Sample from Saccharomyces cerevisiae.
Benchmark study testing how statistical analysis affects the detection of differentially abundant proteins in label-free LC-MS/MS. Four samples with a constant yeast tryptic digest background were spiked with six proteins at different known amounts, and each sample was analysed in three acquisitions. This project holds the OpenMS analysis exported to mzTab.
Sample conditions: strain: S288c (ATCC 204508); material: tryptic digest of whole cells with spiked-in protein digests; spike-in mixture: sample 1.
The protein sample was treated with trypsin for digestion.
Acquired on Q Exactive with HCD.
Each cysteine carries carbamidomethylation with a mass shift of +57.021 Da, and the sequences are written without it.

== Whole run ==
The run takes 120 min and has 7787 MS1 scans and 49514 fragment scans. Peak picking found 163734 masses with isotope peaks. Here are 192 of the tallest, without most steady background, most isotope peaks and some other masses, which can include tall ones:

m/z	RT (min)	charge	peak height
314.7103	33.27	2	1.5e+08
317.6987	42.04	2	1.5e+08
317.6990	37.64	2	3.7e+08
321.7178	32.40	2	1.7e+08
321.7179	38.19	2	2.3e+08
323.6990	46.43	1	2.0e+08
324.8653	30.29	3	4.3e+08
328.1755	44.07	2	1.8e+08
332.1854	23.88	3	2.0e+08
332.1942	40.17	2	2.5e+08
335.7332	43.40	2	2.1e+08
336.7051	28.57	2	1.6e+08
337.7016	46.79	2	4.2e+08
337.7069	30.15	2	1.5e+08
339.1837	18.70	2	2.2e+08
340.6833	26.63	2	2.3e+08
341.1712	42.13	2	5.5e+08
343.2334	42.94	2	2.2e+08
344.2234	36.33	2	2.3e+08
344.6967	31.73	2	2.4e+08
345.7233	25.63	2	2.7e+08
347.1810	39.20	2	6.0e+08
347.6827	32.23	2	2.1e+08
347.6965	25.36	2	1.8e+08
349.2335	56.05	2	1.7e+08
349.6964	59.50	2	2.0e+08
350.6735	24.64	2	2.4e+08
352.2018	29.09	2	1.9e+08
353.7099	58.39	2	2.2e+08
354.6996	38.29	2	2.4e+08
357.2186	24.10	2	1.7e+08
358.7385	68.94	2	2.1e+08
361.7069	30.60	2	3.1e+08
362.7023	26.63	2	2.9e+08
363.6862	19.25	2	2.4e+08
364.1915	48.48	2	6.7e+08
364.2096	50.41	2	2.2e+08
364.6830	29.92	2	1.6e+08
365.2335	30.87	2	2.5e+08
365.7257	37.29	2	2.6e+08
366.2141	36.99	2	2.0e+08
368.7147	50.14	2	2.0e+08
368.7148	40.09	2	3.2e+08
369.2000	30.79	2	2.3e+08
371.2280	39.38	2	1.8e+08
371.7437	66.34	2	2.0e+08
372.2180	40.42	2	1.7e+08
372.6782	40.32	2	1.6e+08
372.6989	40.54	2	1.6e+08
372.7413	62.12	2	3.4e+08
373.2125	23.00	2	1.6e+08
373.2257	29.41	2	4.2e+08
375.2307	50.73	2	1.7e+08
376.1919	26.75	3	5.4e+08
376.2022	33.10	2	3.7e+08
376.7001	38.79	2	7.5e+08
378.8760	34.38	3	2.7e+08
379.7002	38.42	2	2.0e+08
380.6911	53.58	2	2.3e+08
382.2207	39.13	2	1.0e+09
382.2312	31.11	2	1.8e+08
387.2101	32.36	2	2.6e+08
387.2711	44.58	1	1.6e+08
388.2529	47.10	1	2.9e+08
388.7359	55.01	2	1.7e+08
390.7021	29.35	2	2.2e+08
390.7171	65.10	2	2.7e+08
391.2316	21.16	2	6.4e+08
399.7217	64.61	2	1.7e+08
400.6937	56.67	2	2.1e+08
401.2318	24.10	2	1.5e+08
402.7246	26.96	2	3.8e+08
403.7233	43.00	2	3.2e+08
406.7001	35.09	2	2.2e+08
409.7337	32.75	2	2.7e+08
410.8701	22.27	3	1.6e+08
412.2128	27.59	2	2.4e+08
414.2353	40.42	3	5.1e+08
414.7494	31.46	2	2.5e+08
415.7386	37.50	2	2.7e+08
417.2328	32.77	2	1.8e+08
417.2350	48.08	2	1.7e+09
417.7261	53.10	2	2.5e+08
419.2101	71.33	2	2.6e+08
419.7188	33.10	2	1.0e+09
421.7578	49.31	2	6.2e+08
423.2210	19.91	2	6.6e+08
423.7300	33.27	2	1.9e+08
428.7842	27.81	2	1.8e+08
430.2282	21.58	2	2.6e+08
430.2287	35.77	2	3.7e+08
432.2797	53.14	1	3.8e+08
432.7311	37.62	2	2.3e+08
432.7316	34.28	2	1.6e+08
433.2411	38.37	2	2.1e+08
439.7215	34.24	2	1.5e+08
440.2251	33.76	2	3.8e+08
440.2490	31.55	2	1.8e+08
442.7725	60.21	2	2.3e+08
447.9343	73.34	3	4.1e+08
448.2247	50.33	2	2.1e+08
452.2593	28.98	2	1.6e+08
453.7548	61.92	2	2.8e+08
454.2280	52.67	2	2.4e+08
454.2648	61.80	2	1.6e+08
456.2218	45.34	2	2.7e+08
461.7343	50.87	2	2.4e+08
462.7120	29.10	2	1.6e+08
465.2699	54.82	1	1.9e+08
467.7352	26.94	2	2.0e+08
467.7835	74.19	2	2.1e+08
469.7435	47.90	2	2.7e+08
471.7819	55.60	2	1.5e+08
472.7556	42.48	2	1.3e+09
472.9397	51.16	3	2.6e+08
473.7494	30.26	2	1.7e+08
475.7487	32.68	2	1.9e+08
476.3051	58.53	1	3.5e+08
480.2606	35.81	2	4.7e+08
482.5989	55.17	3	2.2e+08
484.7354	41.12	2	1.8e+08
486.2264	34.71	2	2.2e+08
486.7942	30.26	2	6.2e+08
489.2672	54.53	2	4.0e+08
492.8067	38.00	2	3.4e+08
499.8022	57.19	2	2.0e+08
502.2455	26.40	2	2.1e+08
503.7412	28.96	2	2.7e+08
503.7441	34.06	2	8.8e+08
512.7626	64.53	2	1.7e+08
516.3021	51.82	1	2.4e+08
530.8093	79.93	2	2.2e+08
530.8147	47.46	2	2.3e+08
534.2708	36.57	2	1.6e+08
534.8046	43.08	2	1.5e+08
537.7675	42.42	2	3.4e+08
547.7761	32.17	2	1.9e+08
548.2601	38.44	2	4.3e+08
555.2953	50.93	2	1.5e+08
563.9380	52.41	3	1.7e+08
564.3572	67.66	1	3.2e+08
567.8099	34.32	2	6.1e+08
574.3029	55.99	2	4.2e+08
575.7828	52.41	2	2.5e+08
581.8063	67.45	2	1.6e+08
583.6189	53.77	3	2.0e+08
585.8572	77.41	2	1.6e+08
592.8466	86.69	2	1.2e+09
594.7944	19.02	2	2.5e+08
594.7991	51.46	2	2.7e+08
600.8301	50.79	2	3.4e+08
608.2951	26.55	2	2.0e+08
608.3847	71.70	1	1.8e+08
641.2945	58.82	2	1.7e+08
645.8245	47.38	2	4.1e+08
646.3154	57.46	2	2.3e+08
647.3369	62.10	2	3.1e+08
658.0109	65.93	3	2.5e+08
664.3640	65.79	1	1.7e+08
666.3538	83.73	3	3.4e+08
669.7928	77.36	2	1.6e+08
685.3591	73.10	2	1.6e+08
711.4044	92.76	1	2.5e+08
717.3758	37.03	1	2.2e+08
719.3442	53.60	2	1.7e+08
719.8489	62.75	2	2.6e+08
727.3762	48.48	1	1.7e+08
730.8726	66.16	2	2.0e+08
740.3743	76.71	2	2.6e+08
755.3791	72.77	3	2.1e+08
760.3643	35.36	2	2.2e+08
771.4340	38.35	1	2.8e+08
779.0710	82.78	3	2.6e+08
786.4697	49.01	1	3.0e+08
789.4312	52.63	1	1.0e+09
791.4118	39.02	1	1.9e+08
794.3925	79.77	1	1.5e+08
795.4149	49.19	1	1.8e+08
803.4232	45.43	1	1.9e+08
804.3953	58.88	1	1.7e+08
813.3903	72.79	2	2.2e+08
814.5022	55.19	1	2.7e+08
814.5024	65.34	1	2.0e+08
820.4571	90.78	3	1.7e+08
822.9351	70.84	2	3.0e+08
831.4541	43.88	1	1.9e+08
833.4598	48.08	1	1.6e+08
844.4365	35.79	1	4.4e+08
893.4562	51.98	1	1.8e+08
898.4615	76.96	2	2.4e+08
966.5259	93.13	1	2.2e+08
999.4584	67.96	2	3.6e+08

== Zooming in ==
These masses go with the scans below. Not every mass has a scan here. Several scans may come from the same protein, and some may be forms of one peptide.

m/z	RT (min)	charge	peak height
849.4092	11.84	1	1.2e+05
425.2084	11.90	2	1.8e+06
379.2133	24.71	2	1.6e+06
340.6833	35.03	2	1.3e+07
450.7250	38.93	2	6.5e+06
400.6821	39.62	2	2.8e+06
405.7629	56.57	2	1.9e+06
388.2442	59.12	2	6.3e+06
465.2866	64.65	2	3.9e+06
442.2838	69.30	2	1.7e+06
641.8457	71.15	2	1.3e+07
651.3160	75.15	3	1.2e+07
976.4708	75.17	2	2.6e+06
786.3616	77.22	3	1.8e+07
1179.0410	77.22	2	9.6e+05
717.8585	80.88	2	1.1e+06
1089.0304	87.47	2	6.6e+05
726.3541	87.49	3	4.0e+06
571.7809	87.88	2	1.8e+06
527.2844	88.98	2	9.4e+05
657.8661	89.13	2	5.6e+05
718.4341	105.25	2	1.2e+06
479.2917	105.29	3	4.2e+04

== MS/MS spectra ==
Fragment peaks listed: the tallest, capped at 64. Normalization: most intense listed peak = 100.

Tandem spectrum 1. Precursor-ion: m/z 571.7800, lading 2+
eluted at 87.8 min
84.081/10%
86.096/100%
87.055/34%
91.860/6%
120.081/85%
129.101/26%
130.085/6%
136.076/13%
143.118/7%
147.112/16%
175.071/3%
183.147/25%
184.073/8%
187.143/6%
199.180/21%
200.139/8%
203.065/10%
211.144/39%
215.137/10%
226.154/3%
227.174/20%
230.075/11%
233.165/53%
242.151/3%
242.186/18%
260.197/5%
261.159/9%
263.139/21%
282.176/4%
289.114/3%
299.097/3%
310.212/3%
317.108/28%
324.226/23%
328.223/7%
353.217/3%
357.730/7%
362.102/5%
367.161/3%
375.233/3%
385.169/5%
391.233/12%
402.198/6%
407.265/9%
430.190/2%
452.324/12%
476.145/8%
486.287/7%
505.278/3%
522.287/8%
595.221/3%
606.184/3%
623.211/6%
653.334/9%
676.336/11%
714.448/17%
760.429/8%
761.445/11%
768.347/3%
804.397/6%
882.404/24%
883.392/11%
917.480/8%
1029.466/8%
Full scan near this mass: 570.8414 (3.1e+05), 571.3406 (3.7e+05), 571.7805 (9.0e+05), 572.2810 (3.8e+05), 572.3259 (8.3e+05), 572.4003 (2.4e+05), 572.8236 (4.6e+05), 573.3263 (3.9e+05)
Peak annotations:
- y1+ +K, 147.112
- y2+ +L, 260.197
- y3+ +F, 407.265
- y4+ +D, 522.287
- y5+ +M, 653.334
- y6+ +D, 768.347
- y7+ +N, 882.404
- y8+ +F, 1029.466
- b2+ +LF, 261.159
- y1-H2O+, 129.101
- y1-NH3+, 130.085
- y2-H2O+, 242.186
- a2+, 233.165
- DMD internal, 362.102
- NDMD internal, 476.145
- imm K-NH3, 84.081
- imm L/I, 86.096
- imm N, 87.055
- imm F, 120.081
Proposed peptide: LFNDMDFLK
Conf.: secure
Protein: U3 small nucleolar RNA-associated protein 10 (UTP10, P42945)

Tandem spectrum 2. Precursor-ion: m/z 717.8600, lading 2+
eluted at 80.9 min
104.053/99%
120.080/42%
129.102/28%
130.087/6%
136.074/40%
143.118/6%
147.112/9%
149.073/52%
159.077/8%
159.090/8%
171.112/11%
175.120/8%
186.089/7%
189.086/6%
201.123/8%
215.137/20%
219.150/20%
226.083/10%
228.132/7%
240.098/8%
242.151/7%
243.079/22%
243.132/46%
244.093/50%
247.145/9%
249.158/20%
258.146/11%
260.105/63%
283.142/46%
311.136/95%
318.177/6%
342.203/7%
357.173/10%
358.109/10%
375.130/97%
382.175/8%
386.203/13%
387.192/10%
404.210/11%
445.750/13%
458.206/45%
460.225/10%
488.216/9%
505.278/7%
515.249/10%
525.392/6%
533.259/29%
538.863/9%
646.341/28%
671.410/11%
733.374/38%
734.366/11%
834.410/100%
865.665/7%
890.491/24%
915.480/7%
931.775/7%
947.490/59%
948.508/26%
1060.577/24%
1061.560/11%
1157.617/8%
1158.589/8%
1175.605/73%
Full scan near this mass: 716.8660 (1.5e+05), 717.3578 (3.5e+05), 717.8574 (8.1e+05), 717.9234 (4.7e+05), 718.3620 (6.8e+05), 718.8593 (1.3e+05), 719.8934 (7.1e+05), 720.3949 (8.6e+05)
Peak annotations:
- y1+ +K, 147.112
- y3+ +QE, 404.210
- y4+ +E, 533.259
- y5+ +L, 646.341
- y6+ +S, 733.374
- y7+ +T, 834.410
- y8+ +L, 947.490
- y9+ +L, 1060.577
- y10+ +D, 1175.605
- b2+ +MQ, 260.105
- b3+ +D, 375.130
- b4+ +L, 488.216
- y1-H2O+, 129.102
- y1-NH3+, 130.087
- y2-H2O+, 258.146
- y3-H2O+, 386.203
- y3-NH3+, 387.192
- y4-H2O+, 515.249
- y10-H2O+, 1157.617
- y10-NH3+, 1158.589
- b2-NH3+, 243.079
- b3-NH3+, 358.109
- TS internal, 189.086
- SL internal, 201.123
- LT internal, 215.137
- LE internal, 243.132
- QD internal, 244.093
- QDL internal, 357.173
- imm M, 104.053
Proposed peptide: MQDLLTSLEQEK
Conf.: secure
Protein: Ribosome biogenesis protein SLX9 (SLX9, P53251)

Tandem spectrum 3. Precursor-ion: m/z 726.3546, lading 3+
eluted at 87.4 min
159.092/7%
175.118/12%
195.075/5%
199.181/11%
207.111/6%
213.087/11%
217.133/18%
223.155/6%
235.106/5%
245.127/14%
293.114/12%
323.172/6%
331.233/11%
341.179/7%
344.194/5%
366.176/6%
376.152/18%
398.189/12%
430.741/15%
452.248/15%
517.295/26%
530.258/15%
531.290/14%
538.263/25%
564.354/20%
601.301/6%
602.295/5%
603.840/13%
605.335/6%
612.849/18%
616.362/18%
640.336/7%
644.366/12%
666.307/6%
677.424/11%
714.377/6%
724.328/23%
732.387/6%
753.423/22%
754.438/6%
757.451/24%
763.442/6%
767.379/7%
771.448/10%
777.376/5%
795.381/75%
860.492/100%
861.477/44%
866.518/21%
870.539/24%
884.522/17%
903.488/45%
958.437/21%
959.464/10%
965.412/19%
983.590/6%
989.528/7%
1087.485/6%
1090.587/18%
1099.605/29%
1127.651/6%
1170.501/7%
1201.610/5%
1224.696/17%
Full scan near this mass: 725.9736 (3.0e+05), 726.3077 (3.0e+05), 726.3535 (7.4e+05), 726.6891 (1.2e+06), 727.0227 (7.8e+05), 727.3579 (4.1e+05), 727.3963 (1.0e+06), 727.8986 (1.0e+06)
Peak annotations:
- y3+ +AIK, 331.233
- y5+ +GE, 517.295
- y6+ +V, 616.362
- y7+ +F, 763.442
- y8+ +P, 860.492
- y8++, 430.741
- y9+ +E, 989.528
- y10+ +T, 1090.587
- b3+ +HID, 366.176
- b5+ +TA, 538.263
- b6+ +W, 724.328
- b7+ +A, 795.381
- b7++, 398.189
- b8+ +Y, 958.437
- b9+ +E, 1087.485
- y11-H2O+, 1201.610
- y11-H2O++, 601.301
- b7-H2O+, 777.376
- b10-H2O+, 1170.501
- a2+, 223.155
- a7+, 767.379
- AY-CO internal, 207.111
- PF-CO internal, 217.133
- AY internal, 235.106
- PF internal, 245.127
- YE internal, 293.114
- PFV internal, 344.194
- PFVGE internal, 530.258
- imm W, 159.092
Proposed peptide: HIDTAWAYETEPFVGEAIK
Conf.: secure
Protein: D-arabinose dehydrogenase [NAD(P)+] heavy chain (ARA1, P38115)

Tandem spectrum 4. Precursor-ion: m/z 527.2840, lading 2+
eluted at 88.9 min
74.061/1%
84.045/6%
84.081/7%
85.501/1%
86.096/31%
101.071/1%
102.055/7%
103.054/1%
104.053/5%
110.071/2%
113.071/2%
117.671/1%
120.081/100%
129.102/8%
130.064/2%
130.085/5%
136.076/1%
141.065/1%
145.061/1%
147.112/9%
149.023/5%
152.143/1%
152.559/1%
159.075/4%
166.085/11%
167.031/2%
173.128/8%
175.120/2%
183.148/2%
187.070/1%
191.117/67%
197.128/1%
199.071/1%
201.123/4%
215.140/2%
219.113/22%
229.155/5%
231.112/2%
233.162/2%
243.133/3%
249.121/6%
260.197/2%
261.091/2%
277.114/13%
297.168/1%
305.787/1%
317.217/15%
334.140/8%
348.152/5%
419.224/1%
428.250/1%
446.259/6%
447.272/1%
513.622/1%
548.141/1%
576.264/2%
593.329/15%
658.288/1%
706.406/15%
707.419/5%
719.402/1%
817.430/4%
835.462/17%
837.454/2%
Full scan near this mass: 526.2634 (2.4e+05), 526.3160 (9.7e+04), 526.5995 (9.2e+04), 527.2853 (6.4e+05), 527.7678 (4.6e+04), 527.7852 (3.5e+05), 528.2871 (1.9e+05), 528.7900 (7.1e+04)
Peak annotations:
- y1+ +K, 147.112
- y2+ +L, 260.197
- y3+ +G, 317.217
- y4+ +E, 446.259
- y5+ +F, 593.329
- y5++, 297.168
- y6+ +L, 706.406
- y7+ +E, 835.462
- b2+ +AF, 219.113
- b3+ +E, 348.152
- y1-H2O+, 129.102
- y1-NH3+, 130.085
- y4-H2O+, 428.250
- a2+, 191.117
- EG-CO internal, 159.075
- EG internal, 187.070
- EL-CO internal, 215.140
- EL internal, 243.133
- FEG internal, 334.140
- imm E-H2O, 84.045
- imm K-NH3, 84.081
- imm L/I, 86.096
- imm E, 102.055
- imm F, 120.081
Proposed peptide: AFELFEGLK
Conf.: secure
Protein: Branched-chain-amino-acid aminotransferase, mitochondrial (BAT1, P38891)

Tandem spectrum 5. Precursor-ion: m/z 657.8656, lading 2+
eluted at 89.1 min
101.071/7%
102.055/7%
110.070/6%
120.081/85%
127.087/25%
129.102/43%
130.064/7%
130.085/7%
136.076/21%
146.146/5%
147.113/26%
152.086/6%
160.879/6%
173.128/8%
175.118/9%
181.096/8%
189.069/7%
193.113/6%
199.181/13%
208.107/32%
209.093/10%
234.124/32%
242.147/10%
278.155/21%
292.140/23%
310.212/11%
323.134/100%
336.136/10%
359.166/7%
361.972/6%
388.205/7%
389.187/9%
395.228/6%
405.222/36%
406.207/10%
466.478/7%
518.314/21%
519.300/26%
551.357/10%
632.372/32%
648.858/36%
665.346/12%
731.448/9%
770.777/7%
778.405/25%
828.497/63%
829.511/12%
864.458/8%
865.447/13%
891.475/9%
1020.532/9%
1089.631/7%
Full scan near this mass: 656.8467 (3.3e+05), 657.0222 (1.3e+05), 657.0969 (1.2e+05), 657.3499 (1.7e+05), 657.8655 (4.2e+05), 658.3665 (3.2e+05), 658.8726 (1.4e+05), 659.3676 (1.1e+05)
Peak annotations:
- y1+ +K, 147.113
- y2+ +M, 278.155
- y3+ +Q, 406.207
- y4+ +L, 519.300
- y5+ +L, 632.372
- y6+ +V, 731.448
- y7+ +P, 828.497
- y9+ +NF, 1089.631
- y1-H2O+, 129.102
- y1-NH3+, 130.085
- y3-NH3+, 389.187
- b2-H2O+, 208.107
- b2-NH3+, 209.093
- b3-NH3+, 323.134
- b6-H2O+, 665.346
- b9-NH3+, 1020.532
- a1+, 101.071
- precursor-H2O++, 648.858
- PVL internal, 310.212
- PVLLQ internal, 551.357
- imm F, 120.081
Proposed peptide: QPNFPVLLQMK
Conf.: secure
Protein: Phosphate system positive regulatory protein PHO81 (PHO81, P17442)

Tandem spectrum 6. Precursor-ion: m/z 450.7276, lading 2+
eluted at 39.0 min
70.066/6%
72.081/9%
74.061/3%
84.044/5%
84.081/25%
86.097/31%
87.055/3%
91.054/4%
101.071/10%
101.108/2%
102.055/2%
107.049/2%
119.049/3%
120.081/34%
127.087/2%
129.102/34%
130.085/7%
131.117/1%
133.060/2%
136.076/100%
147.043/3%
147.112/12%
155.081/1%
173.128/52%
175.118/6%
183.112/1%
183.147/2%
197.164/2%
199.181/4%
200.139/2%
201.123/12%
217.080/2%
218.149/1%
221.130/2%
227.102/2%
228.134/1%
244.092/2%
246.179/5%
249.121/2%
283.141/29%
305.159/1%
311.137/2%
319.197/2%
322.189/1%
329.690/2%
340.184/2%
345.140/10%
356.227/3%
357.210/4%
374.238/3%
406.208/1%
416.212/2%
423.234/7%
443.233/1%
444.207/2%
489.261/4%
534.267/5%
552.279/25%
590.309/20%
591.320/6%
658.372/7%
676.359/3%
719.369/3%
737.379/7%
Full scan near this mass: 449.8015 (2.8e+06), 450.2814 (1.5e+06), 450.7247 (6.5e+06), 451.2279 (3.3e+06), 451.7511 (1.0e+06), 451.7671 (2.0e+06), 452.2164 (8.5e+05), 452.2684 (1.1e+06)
Peak annotations:
- y1+ +K, 147.112
- y2+ +V, 246.179
- y3+ +Q, 374.238
- y4+ +D, 489.261
- y5+ +T, 590.309
- y6+ +F, 737.379
- b2+ +YF, 311.137
- y1-H2O+, 129.102
- y1-NH3+, 130.085
- y3-H2O+, 356.227
- y3-NH3+, 357.210
- y6-H2O+, 719.369
- a2+, 283.141
- QV-CO internal, 200.139
- TD internal, 217.080
- QV internal, 228.134
- DQ internal, 244.092
- FT internal, 249.121
- TDQ internal, 345.140
- TDQV internal, 444.207
- imm V, 72.081
- imm T, 74.061
- imm Q-NH3, 84.044
- imm K-NH3, 84.081
- imm Q, 101.071
- imm K, 101.108
- imm F, 120.081
- imm Y, 136.076
Proposed peptide: YFTDQVK
Conf.: secure
Protein: Cell division control protein 12 (CDC12, P32468)

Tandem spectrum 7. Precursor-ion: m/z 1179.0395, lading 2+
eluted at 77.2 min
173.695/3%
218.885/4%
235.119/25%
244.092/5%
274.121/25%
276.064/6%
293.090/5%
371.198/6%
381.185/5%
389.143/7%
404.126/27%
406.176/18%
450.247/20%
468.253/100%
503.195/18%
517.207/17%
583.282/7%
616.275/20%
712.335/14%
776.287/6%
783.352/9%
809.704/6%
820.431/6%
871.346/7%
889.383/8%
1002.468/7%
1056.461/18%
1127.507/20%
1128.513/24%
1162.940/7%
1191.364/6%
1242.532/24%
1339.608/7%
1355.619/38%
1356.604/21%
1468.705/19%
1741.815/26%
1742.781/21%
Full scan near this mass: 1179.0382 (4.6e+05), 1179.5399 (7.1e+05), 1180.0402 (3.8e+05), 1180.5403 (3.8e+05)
Peak annotations:
- y3+ +HSK, 371.198
- y4+ +P, 468.253
- y5+ +D, 583.282
- y6+ +E, 712.335
- y7+ +A, 783.352
- y9+ +CL, 1056.461
- y10+ +A, 1127.507
- y11+ +D, 1242.532
- y12+ +L, 1355.619
- y13+ +I, 1468.705
- y16+ +SDA, 1741.815
- b2+ +IC, 274.121
- b3+ +D, 389.143
- b4+ +Q, 517.207
- b5+ +V, 616.275
- b8+ +SDA, 889.383
- b9+ +I, 1002.468
- y4-H2O+, 450.247
- b8-H2O+, 871.346
- PH internal, 235.119
- DQ internal, 244.092
- CD internal, 276.064
- y10+ isotope, 1128.513
Proposed peptide: ICDQVSDAILDACLAEDPHSK
Conf.: secure
Protein: S-adenosylmethionine synthase 1 (SAM1, P10659)

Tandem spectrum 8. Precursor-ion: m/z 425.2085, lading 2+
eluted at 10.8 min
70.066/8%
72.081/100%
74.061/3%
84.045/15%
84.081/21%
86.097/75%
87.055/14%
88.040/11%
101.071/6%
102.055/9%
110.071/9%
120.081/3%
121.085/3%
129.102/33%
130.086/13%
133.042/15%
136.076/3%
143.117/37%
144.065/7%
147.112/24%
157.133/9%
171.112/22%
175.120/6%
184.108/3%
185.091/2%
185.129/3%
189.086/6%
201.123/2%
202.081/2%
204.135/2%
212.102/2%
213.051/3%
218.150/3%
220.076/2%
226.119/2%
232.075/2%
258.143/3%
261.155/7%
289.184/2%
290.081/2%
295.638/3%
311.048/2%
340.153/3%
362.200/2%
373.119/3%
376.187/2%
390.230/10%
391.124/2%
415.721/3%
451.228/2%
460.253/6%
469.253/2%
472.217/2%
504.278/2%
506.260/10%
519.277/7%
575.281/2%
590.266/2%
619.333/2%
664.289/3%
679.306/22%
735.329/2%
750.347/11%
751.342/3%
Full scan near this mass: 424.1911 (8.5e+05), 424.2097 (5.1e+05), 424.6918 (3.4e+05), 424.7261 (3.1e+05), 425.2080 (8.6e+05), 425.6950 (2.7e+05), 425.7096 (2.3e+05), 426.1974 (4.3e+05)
Peak annotations:
- y1+ +K, 147.112
- y2+ +A, 218.150
- y3+ +A, 289.184
- y4+ +T, 390.230
- y5+ +E, 519.277
- y6+ +C, 679.306
- y6++, 340.153
- y7+ +A, 750.347
- b2+ +VA, 171.112
- y1-H2O+, 129.102
- y1-NH3+, 130.086
- y2-NH3+, 201.123
- a2+, 143.117
- AC internal, 232.075
- CE internal, 290.081
- CET-H2O internal, 373.119
- CET internal, 391.124
- imm V, 72.081
- imm T, 74.061
- imm E-H2O, 84.045
- imm K-NH3, 84.081
- imm E, 102.055
- imm C(cam), 133.042
Proposed peptide: VACETAAK
Conf.: secure
Protein: S-adenosylmethionine synthase 1 (SAM1, P10659) (or a close relative)

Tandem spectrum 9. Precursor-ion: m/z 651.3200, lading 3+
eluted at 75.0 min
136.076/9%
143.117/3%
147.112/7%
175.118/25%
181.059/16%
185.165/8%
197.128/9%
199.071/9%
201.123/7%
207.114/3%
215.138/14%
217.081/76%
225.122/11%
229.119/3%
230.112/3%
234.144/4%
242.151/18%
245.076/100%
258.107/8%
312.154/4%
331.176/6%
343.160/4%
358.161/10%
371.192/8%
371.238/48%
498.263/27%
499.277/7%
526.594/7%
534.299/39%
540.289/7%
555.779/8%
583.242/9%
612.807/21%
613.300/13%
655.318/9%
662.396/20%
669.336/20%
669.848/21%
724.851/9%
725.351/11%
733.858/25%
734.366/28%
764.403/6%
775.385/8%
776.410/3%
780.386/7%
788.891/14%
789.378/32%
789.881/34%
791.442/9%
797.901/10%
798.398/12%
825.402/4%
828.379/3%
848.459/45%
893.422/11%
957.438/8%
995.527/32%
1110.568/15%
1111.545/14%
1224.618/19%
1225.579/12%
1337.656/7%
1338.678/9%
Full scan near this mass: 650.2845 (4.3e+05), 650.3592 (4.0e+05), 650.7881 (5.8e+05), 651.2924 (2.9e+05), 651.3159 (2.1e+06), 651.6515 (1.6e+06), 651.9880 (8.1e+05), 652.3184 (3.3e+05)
Peak annotations:
- y1+ +R, 175.118
- y3+ +PV, 371.238
- y4+ +Y, 534.299
- y5+ +K, 662.396
- y6+ +E, 791.442
- y7+ +G, 848.459
- y8+ +F, 995.527
- y8++, 498.263
- y9+ +D, 1110.568
- y9++, 555.779
- y10+ +N, 1224.618
- y10++, 612.807
- y11++ +L, 669.336
- y12++ +E, 733.858
- y13++ +Q, 797.901
- b2+ +DE, 245.076
- b3+ +L, 358.161
- y12-H2O++, 724.851
- y12-NH3++, 725.351
- y13-H2O++, 788.891
- y13-NH3++, 789.378
- a2+, 217.081
- PV internal, 197.128
- QE-CO internal, 230.112
- LQ internal, 242.151
- QE internal, 258.107
- LND internal, 343.160
- ELQ internal, 371.192
- imm Y, 136.076
- y12++ isotope, 734.366
- y13-NH3++ isotope, 789.881
- y13++ isotope, 798.398
Proposed peptide: DELQELNDFGEKYPVR
Conf.: probable
Protein: D-arabinose dehydrogenase [NAD(P)+] heavy chain (ARA1, P38115)

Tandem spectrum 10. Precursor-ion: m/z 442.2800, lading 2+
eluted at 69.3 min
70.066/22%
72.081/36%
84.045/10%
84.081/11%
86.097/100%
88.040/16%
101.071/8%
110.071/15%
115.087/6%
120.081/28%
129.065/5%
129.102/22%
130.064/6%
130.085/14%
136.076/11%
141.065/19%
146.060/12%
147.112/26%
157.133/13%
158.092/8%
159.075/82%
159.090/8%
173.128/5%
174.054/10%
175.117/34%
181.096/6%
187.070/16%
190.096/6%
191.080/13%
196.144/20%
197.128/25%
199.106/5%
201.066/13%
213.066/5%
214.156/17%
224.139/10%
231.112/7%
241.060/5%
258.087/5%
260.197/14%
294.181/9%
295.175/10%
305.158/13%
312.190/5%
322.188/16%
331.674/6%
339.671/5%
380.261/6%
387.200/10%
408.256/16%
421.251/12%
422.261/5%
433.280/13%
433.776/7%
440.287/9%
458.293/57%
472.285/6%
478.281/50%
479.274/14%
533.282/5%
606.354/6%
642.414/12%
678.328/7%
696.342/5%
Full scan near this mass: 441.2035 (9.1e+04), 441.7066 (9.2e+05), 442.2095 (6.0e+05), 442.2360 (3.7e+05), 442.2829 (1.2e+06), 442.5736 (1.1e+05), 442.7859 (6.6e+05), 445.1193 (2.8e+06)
Peak annotations:
- y1+ +K, 147.112
- y2+ +L, 260.197
- y4+ +PT, 458.293
- y6+ +AI, 642.414
- y1-H2O+, 129.102
- y1-NH3+, 130.085
- y4-H2O+, 440.287
- b2-H2O+, 224.139
- b3-H2O+, 295.175
- b4-H2O+, 408.256
- b6-H2O+, 606.354
- a1+, 101.071
- a2+, 214.156
- precursor-H2O++, 433.280
- precursor-NH3++, 433.776
- IPT-H2O internal, 294.181
- IPT internal, 312.190
- imm P, 70.066
- imm Q-NH3, 84.045
- imm K-NH3, 84.081
- imm L/I, 86.097
Proposed peptide: QLAIPTLK
Conf.: probable
Protein: Phosphate system positive regulatory protein PHO81 (PHO81, P17442)

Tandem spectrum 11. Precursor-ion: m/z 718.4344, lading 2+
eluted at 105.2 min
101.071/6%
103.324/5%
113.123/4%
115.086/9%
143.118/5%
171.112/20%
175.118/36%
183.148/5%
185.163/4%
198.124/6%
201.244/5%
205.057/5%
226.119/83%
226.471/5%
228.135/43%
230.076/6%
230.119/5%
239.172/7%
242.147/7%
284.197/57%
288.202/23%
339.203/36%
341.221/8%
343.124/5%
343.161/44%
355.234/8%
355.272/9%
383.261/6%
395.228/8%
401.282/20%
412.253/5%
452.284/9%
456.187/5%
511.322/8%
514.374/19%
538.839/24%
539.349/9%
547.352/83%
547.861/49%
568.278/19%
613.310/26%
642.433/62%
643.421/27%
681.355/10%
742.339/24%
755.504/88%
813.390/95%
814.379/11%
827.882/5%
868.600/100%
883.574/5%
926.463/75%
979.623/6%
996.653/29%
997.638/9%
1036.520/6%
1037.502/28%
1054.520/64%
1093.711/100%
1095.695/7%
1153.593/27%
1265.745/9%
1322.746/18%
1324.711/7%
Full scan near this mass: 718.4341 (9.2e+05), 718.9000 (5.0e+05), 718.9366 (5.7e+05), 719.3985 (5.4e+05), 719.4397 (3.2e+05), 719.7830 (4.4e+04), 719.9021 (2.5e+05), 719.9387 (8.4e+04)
Peak annotations:
- y1+ +R, 175.118
- y2+ +I, 288.202
- y3+ +L, 401.282
- y4+ +L, 514.374
- y5+ +Q, 642.433
- y6+ +I, 755.504
- y7+ +L, 868.600
- y8+ +Q, 996.653
- y9+ +P, 1093.711
- y9++, 547.352
- y11+ +GD, 1265.745
- b2+ +IG, 171.112
- b3+ +G, 228.135
- b4+ +D, 343.161
- b6+ +PQ, 568.278
- b7+ +L, 681.355
- y8-NH3+, 979.623
- y9-NH3++, 538.839
- a2+, 143.118
- PQ-CO internal, 198.124
- PQ internal, 226.119
- GGD internal, 230.076
- QL internal, 242.147
- PQL internal, 339.203
- QLI internal, 355.234
- PQLI internal, 452.284
- imm Q, 101.071
Proposed peptide: IGGDPQLIQLLIR
Conf.: secure
Protein: Phosphate system positive regulatory protein PHO81 (PHO81, P17442)

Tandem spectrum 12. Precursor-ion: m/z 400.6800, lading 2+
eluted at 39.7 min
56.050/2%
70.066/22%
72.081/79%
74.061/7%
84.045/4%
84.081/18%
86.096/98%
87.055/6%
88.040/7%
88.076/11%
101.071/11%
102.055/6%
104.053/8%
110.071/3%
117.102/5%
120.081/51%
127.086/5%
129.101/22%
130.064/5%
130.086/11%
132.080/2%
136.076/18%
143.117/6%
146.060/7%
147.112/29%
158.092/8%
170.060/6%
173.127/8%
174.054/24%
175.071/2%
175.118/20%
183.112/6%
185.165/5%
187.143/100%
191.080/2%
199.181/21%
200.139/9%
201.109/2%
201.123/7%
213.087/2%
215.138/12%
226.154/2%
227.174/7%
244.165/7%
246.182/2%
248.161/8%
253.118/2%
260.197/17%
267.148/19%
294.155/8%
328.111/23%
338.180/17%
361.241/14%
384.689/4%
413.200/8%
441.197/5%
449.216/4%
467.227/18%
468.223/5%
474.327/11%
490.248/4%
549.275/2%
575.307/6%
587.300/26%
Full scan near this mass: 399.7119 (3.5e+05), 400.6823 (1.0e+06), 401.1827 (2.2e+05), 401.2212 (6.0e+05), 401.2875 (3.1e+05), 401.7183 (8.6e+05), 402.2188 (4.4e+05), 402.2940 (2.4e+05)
Peak annotations: none made
Proposed peptide: none found

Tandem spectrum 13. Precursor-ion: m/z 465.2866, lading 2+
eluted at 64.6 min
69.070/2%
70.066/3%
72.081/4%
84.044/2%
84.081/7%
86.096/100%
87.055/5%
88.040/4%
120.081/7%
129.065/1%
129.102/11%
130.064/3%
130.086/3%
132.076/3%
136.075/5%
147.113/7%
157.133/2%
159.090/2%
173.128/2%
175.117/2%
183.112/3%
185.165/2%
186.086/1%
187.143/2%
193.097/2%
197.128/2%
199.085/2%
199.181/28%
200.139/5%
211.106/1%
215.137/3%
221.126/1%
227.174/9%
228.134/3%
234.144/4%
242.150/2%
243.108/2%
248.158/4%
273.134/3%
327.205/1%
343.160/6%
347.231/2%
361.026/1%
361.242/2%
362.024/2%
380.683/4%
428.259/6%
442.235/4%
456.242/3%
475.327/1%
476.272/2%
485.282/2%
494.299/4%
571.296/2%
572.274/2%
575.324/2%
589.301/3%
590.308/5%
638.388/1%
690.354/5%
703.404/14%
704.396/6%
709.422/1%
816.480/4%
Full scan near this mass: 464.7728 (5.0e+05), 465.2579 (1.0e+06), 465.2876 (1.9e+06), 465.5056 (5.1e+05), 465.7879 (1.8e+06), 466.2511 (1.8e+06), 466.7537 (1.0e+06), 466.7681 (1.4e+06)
Peak annotations:
- y1+ +K, 147.113
- y2+ +T, 248.158
- y3+ +L, 361.242
- y4+ +D, 476.272
- y5+ +N, 590.308
- y6+ +L, 703.404
- y7+ +L, 816.480
- b2+ +IL, 227.174
- y1-H2O+, 129.102
- y1-NH3+, 130.086
- a2+, 199.181
- LT-CO internal, 187.143
- LT-H2O internal, 197.128
- LN-CO internal, 200.139
- LT internal, 215.137
- LN internal, 228.134
- LND internal, 343.160
- LLND internal, 456.242
- imm K-NH3, 84.081
- imm L/I, 86.096
- imm N, 87.055
- imm D, 88.040
Proposed peptide: ILLNDLTK
Conf.: secure
Protein: Phosphate system positive regulatory protein PHO81 (PHO81, P17442)

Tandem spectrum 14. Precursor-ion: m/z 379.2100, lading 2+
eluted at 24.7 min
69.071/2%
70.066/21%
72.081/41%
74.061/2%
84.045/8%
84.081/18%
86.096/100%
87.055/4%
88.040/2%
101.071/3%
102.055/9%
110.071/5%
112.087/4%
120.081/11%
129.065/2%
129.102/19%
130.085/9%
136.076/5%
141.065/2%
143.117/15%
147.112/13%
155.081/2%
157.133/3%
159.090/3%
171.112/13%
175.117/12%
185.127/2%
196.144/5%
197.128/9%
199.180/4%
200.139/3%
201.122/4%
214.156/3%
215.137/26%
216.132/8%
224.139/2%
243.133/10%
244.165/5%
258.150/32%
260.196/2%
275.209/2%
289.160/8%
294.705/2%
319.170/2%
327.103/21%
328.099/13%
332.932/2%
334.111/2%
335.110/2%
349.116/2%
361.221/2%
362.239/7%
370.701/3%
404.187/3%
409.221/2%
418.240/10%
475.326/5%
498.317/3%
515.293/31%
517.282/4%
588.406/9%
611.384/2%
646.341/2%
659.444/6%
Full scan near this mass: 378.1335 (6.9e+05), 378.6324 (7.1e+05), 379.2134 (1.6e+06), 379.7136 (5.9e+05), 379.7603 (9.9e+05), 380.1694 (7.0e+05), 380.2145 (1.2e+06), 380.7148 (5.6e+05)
Peak annotations:
- y1+ +R, 175.117
- y3+ +SV, 361.221
- y4+ +G, 418.240
- y5+ +P, 515.293
- y5++, 258.150
- b2+ +IE, 243.133
- a2+, 215.137
- precursor-NH3++, 370.701
- PG internal, 155.081
- imm P, 70.066
- imm V, 72.081
- imm E-H2O, 84.045
- imm L/I, 86.096
- imm E, 102.055
- imm R-NH3, 112.087
Proposed peptide: IEPGSVR
Conf.: favoured
Protein: Ribosome biogenesis protein SLX9 (SLX9, P53251), if the peptide is right
Probable second peptide in the scan: VALISKK (2+), giving y1+ 147.112, b2+ 171.112, y2+ 275.209, y3+ 362.239, y4+ 475.326, y5+ 588.406, y6+ 659.444

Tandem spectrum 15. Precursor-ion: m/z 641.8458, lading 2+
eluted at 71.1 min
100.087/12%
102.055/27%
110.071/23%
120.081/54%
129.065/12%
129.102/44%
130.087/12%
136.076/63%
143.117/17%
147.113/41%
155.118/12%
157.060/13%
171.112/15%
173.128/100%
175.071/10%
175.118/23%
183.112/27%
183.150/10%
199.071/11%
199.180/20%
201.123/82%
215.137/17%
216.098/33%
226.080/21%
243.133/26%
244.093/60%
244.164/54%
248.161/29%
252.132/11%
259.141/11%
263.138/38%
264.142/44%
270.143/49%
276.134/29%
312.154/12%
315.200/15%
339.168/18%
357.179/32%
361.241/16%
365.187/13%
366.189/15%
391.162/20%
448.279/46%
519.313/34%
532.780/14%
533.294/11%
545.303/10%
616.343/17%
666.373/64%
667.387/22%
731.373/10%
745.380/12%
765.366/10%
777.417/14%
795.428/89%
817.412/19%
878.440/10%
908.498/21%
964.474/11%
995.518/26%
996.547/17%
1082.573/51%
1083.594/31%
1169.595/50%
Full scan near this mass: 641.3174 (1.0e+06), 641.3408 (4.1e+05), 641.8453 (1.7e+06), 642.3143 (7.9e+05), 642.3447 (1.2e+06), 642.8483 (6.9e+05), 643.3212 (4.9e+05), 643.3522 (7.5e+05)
Peak annotations:
- y1+ +K, 147.113
- y2+ +T, 248.161
- y3+ +L, 361.241
- y4+ +S, 448.279
- y5+ +A, 519.313
- y6+ +F, 666.373
- y7+ +E, 795.428
- y8+ +I, 908.498
- y10+ +SS, 1082.573
- y11+ +S, 1169.595
- b2+ +IS, 201.123
- y1-H2O+, 129.102
- y1-NH3+, 130.087
- y7-H2O+, 777.417
- y10-H2O++, 532.780
- b2-H2O+, 183.112
- b3-H2O+, 270.143
- b4-H2O+, 357.179
- b8-H2O+, 817.412
- a2+, 173.128
- SS-H2O internal, 157.060
- SS internal, 175.071
- LT internal, 215.137
- IE internal, 243.133
- imm E, 102.055
- imm F, 120.081
Proposed peptide: ISSSIEFASLTK
Conf.: secure
Protein: D-arabinose dehydrogenase [NAD(P)+] heavy chain (ARA1, P38115)

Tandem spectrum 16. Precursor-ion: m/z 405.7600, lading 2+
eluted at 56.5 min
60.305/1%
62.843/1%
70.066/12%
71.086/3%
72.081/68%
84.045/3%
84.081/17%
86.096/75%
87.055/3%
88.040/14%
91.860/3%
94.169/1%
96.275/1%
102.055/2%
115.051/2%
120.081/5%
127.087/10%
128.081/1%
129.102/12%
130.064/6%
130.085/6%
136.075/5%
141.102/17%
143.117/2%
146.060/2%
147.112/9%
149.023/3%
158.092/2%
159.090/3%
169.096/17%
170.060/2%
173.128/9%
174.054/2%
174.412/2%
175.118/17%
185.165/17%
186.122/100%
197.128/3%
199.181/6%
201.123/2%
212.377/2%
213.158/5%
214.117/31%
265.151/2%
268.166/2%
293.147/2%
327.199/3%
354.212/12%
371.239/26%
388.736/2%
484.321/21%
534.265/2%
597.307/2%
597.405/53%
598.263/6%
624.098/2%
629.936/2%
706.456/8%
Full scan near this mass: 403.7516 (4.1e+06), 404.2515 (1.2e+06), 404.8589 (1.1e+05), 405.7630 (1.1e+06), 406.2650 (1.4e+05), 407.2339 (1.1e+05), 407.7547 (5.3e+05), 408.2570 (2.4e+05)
Peak annotations:
- y1+ +R, 175.118
- y3+ +PV, 371.239
- y4+ +L, 484.321
- y5+ +I, 597.405
- b2+ +NV, 214.117
- b3+ +I, 327.199
- y1-NH3+, 158.092
- y3-NH3+, 354.212
- a1+, 87.055
- a2+, 186.122
- VI-CO internal, 185.165
- PV internal, 197.128
- VI internal, 213.158
- imm P, 70.066
- imm V, 72.081
- imm L/I, 86.096
Proposed peptide: NVILPVR
Conf.: probable
Protein: Phosphate system positive regulatory protein PHO81 (PHO81, P17442)

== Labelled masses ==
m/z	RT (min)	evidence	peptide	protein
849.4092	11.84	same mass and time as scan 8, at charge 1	VACETAAK	SAM1 (or a close relative)
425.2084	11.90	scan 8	VACETAAK	SAM1 (or a close relative)
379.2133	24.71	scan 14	IEPGSVR (uncertain)	SLX9, if the peptide is right
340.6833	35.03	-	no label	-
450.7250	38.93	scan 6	YFTDQVK	CDC12
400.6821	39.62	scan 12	no label	-
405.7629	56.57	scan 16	NVILPVR	PHO81
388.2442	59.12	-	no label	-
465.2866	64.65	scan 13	ILLNDLTK	PHO81
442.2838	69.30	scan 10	QLAIPTLK	PHO81
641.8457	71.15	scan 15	ISSSIEFASLTK	ARA1
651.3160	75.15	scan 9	DELQELNDFGEKYPVR	ARA1
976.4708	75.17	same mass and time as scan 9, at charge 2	DELQELNDFGEKYPVR	ARA1
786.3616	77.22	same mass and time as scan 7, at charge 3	ICDQVSDAILDACLAEDPHSK	SAM1
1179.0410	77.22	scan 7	ICDQVSDAILDACLAEDPHSK	SAM1
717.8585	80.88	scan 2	MQDLLTSLEQEK	SLX9
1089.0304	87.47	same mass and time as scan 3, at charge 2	HIDTAWAYETEPFVGEAIK	ARA1
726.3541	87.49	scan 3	HIDTAWAYETEPFVGEAIK	ARA1
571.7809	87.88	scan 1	LFNDMDFLK	UTP10
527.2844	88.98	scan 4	AFELFEGLK	BAT1
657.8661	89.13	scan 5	QPNFPVLLQMK	PHO81
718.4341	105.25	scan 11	IGGDPQLIQLLIR	PHO81
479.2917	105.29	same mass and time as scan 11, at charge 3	IGGDPQLIQLLIR	PHO81

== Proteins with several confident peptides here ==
- Scans 3, 9 and 15: 3 peptides of D-arabinose dehydrogenase [NAD(P)+] heavy chain (ARA1, P38115). These scans cover residues 64-82 and 292-319 of its 344 residues.
- Scans 5, 10, 11, 13 and 16: 5 peptides of Phosphate system positive regulatory protein PHO81 (PHO81, P17442). These scans cover residues 33-40, 567-579, 755-761, 932-939 and 1057-1067 of its 1178 residues.
- Scans 7 and 8: 2 peptides of S-adenosylmethionine synthase 1 (SAM1, P10659). These scans cover residues 20-48 of its 382 residues. 1 of the peptides could also come from a close relative.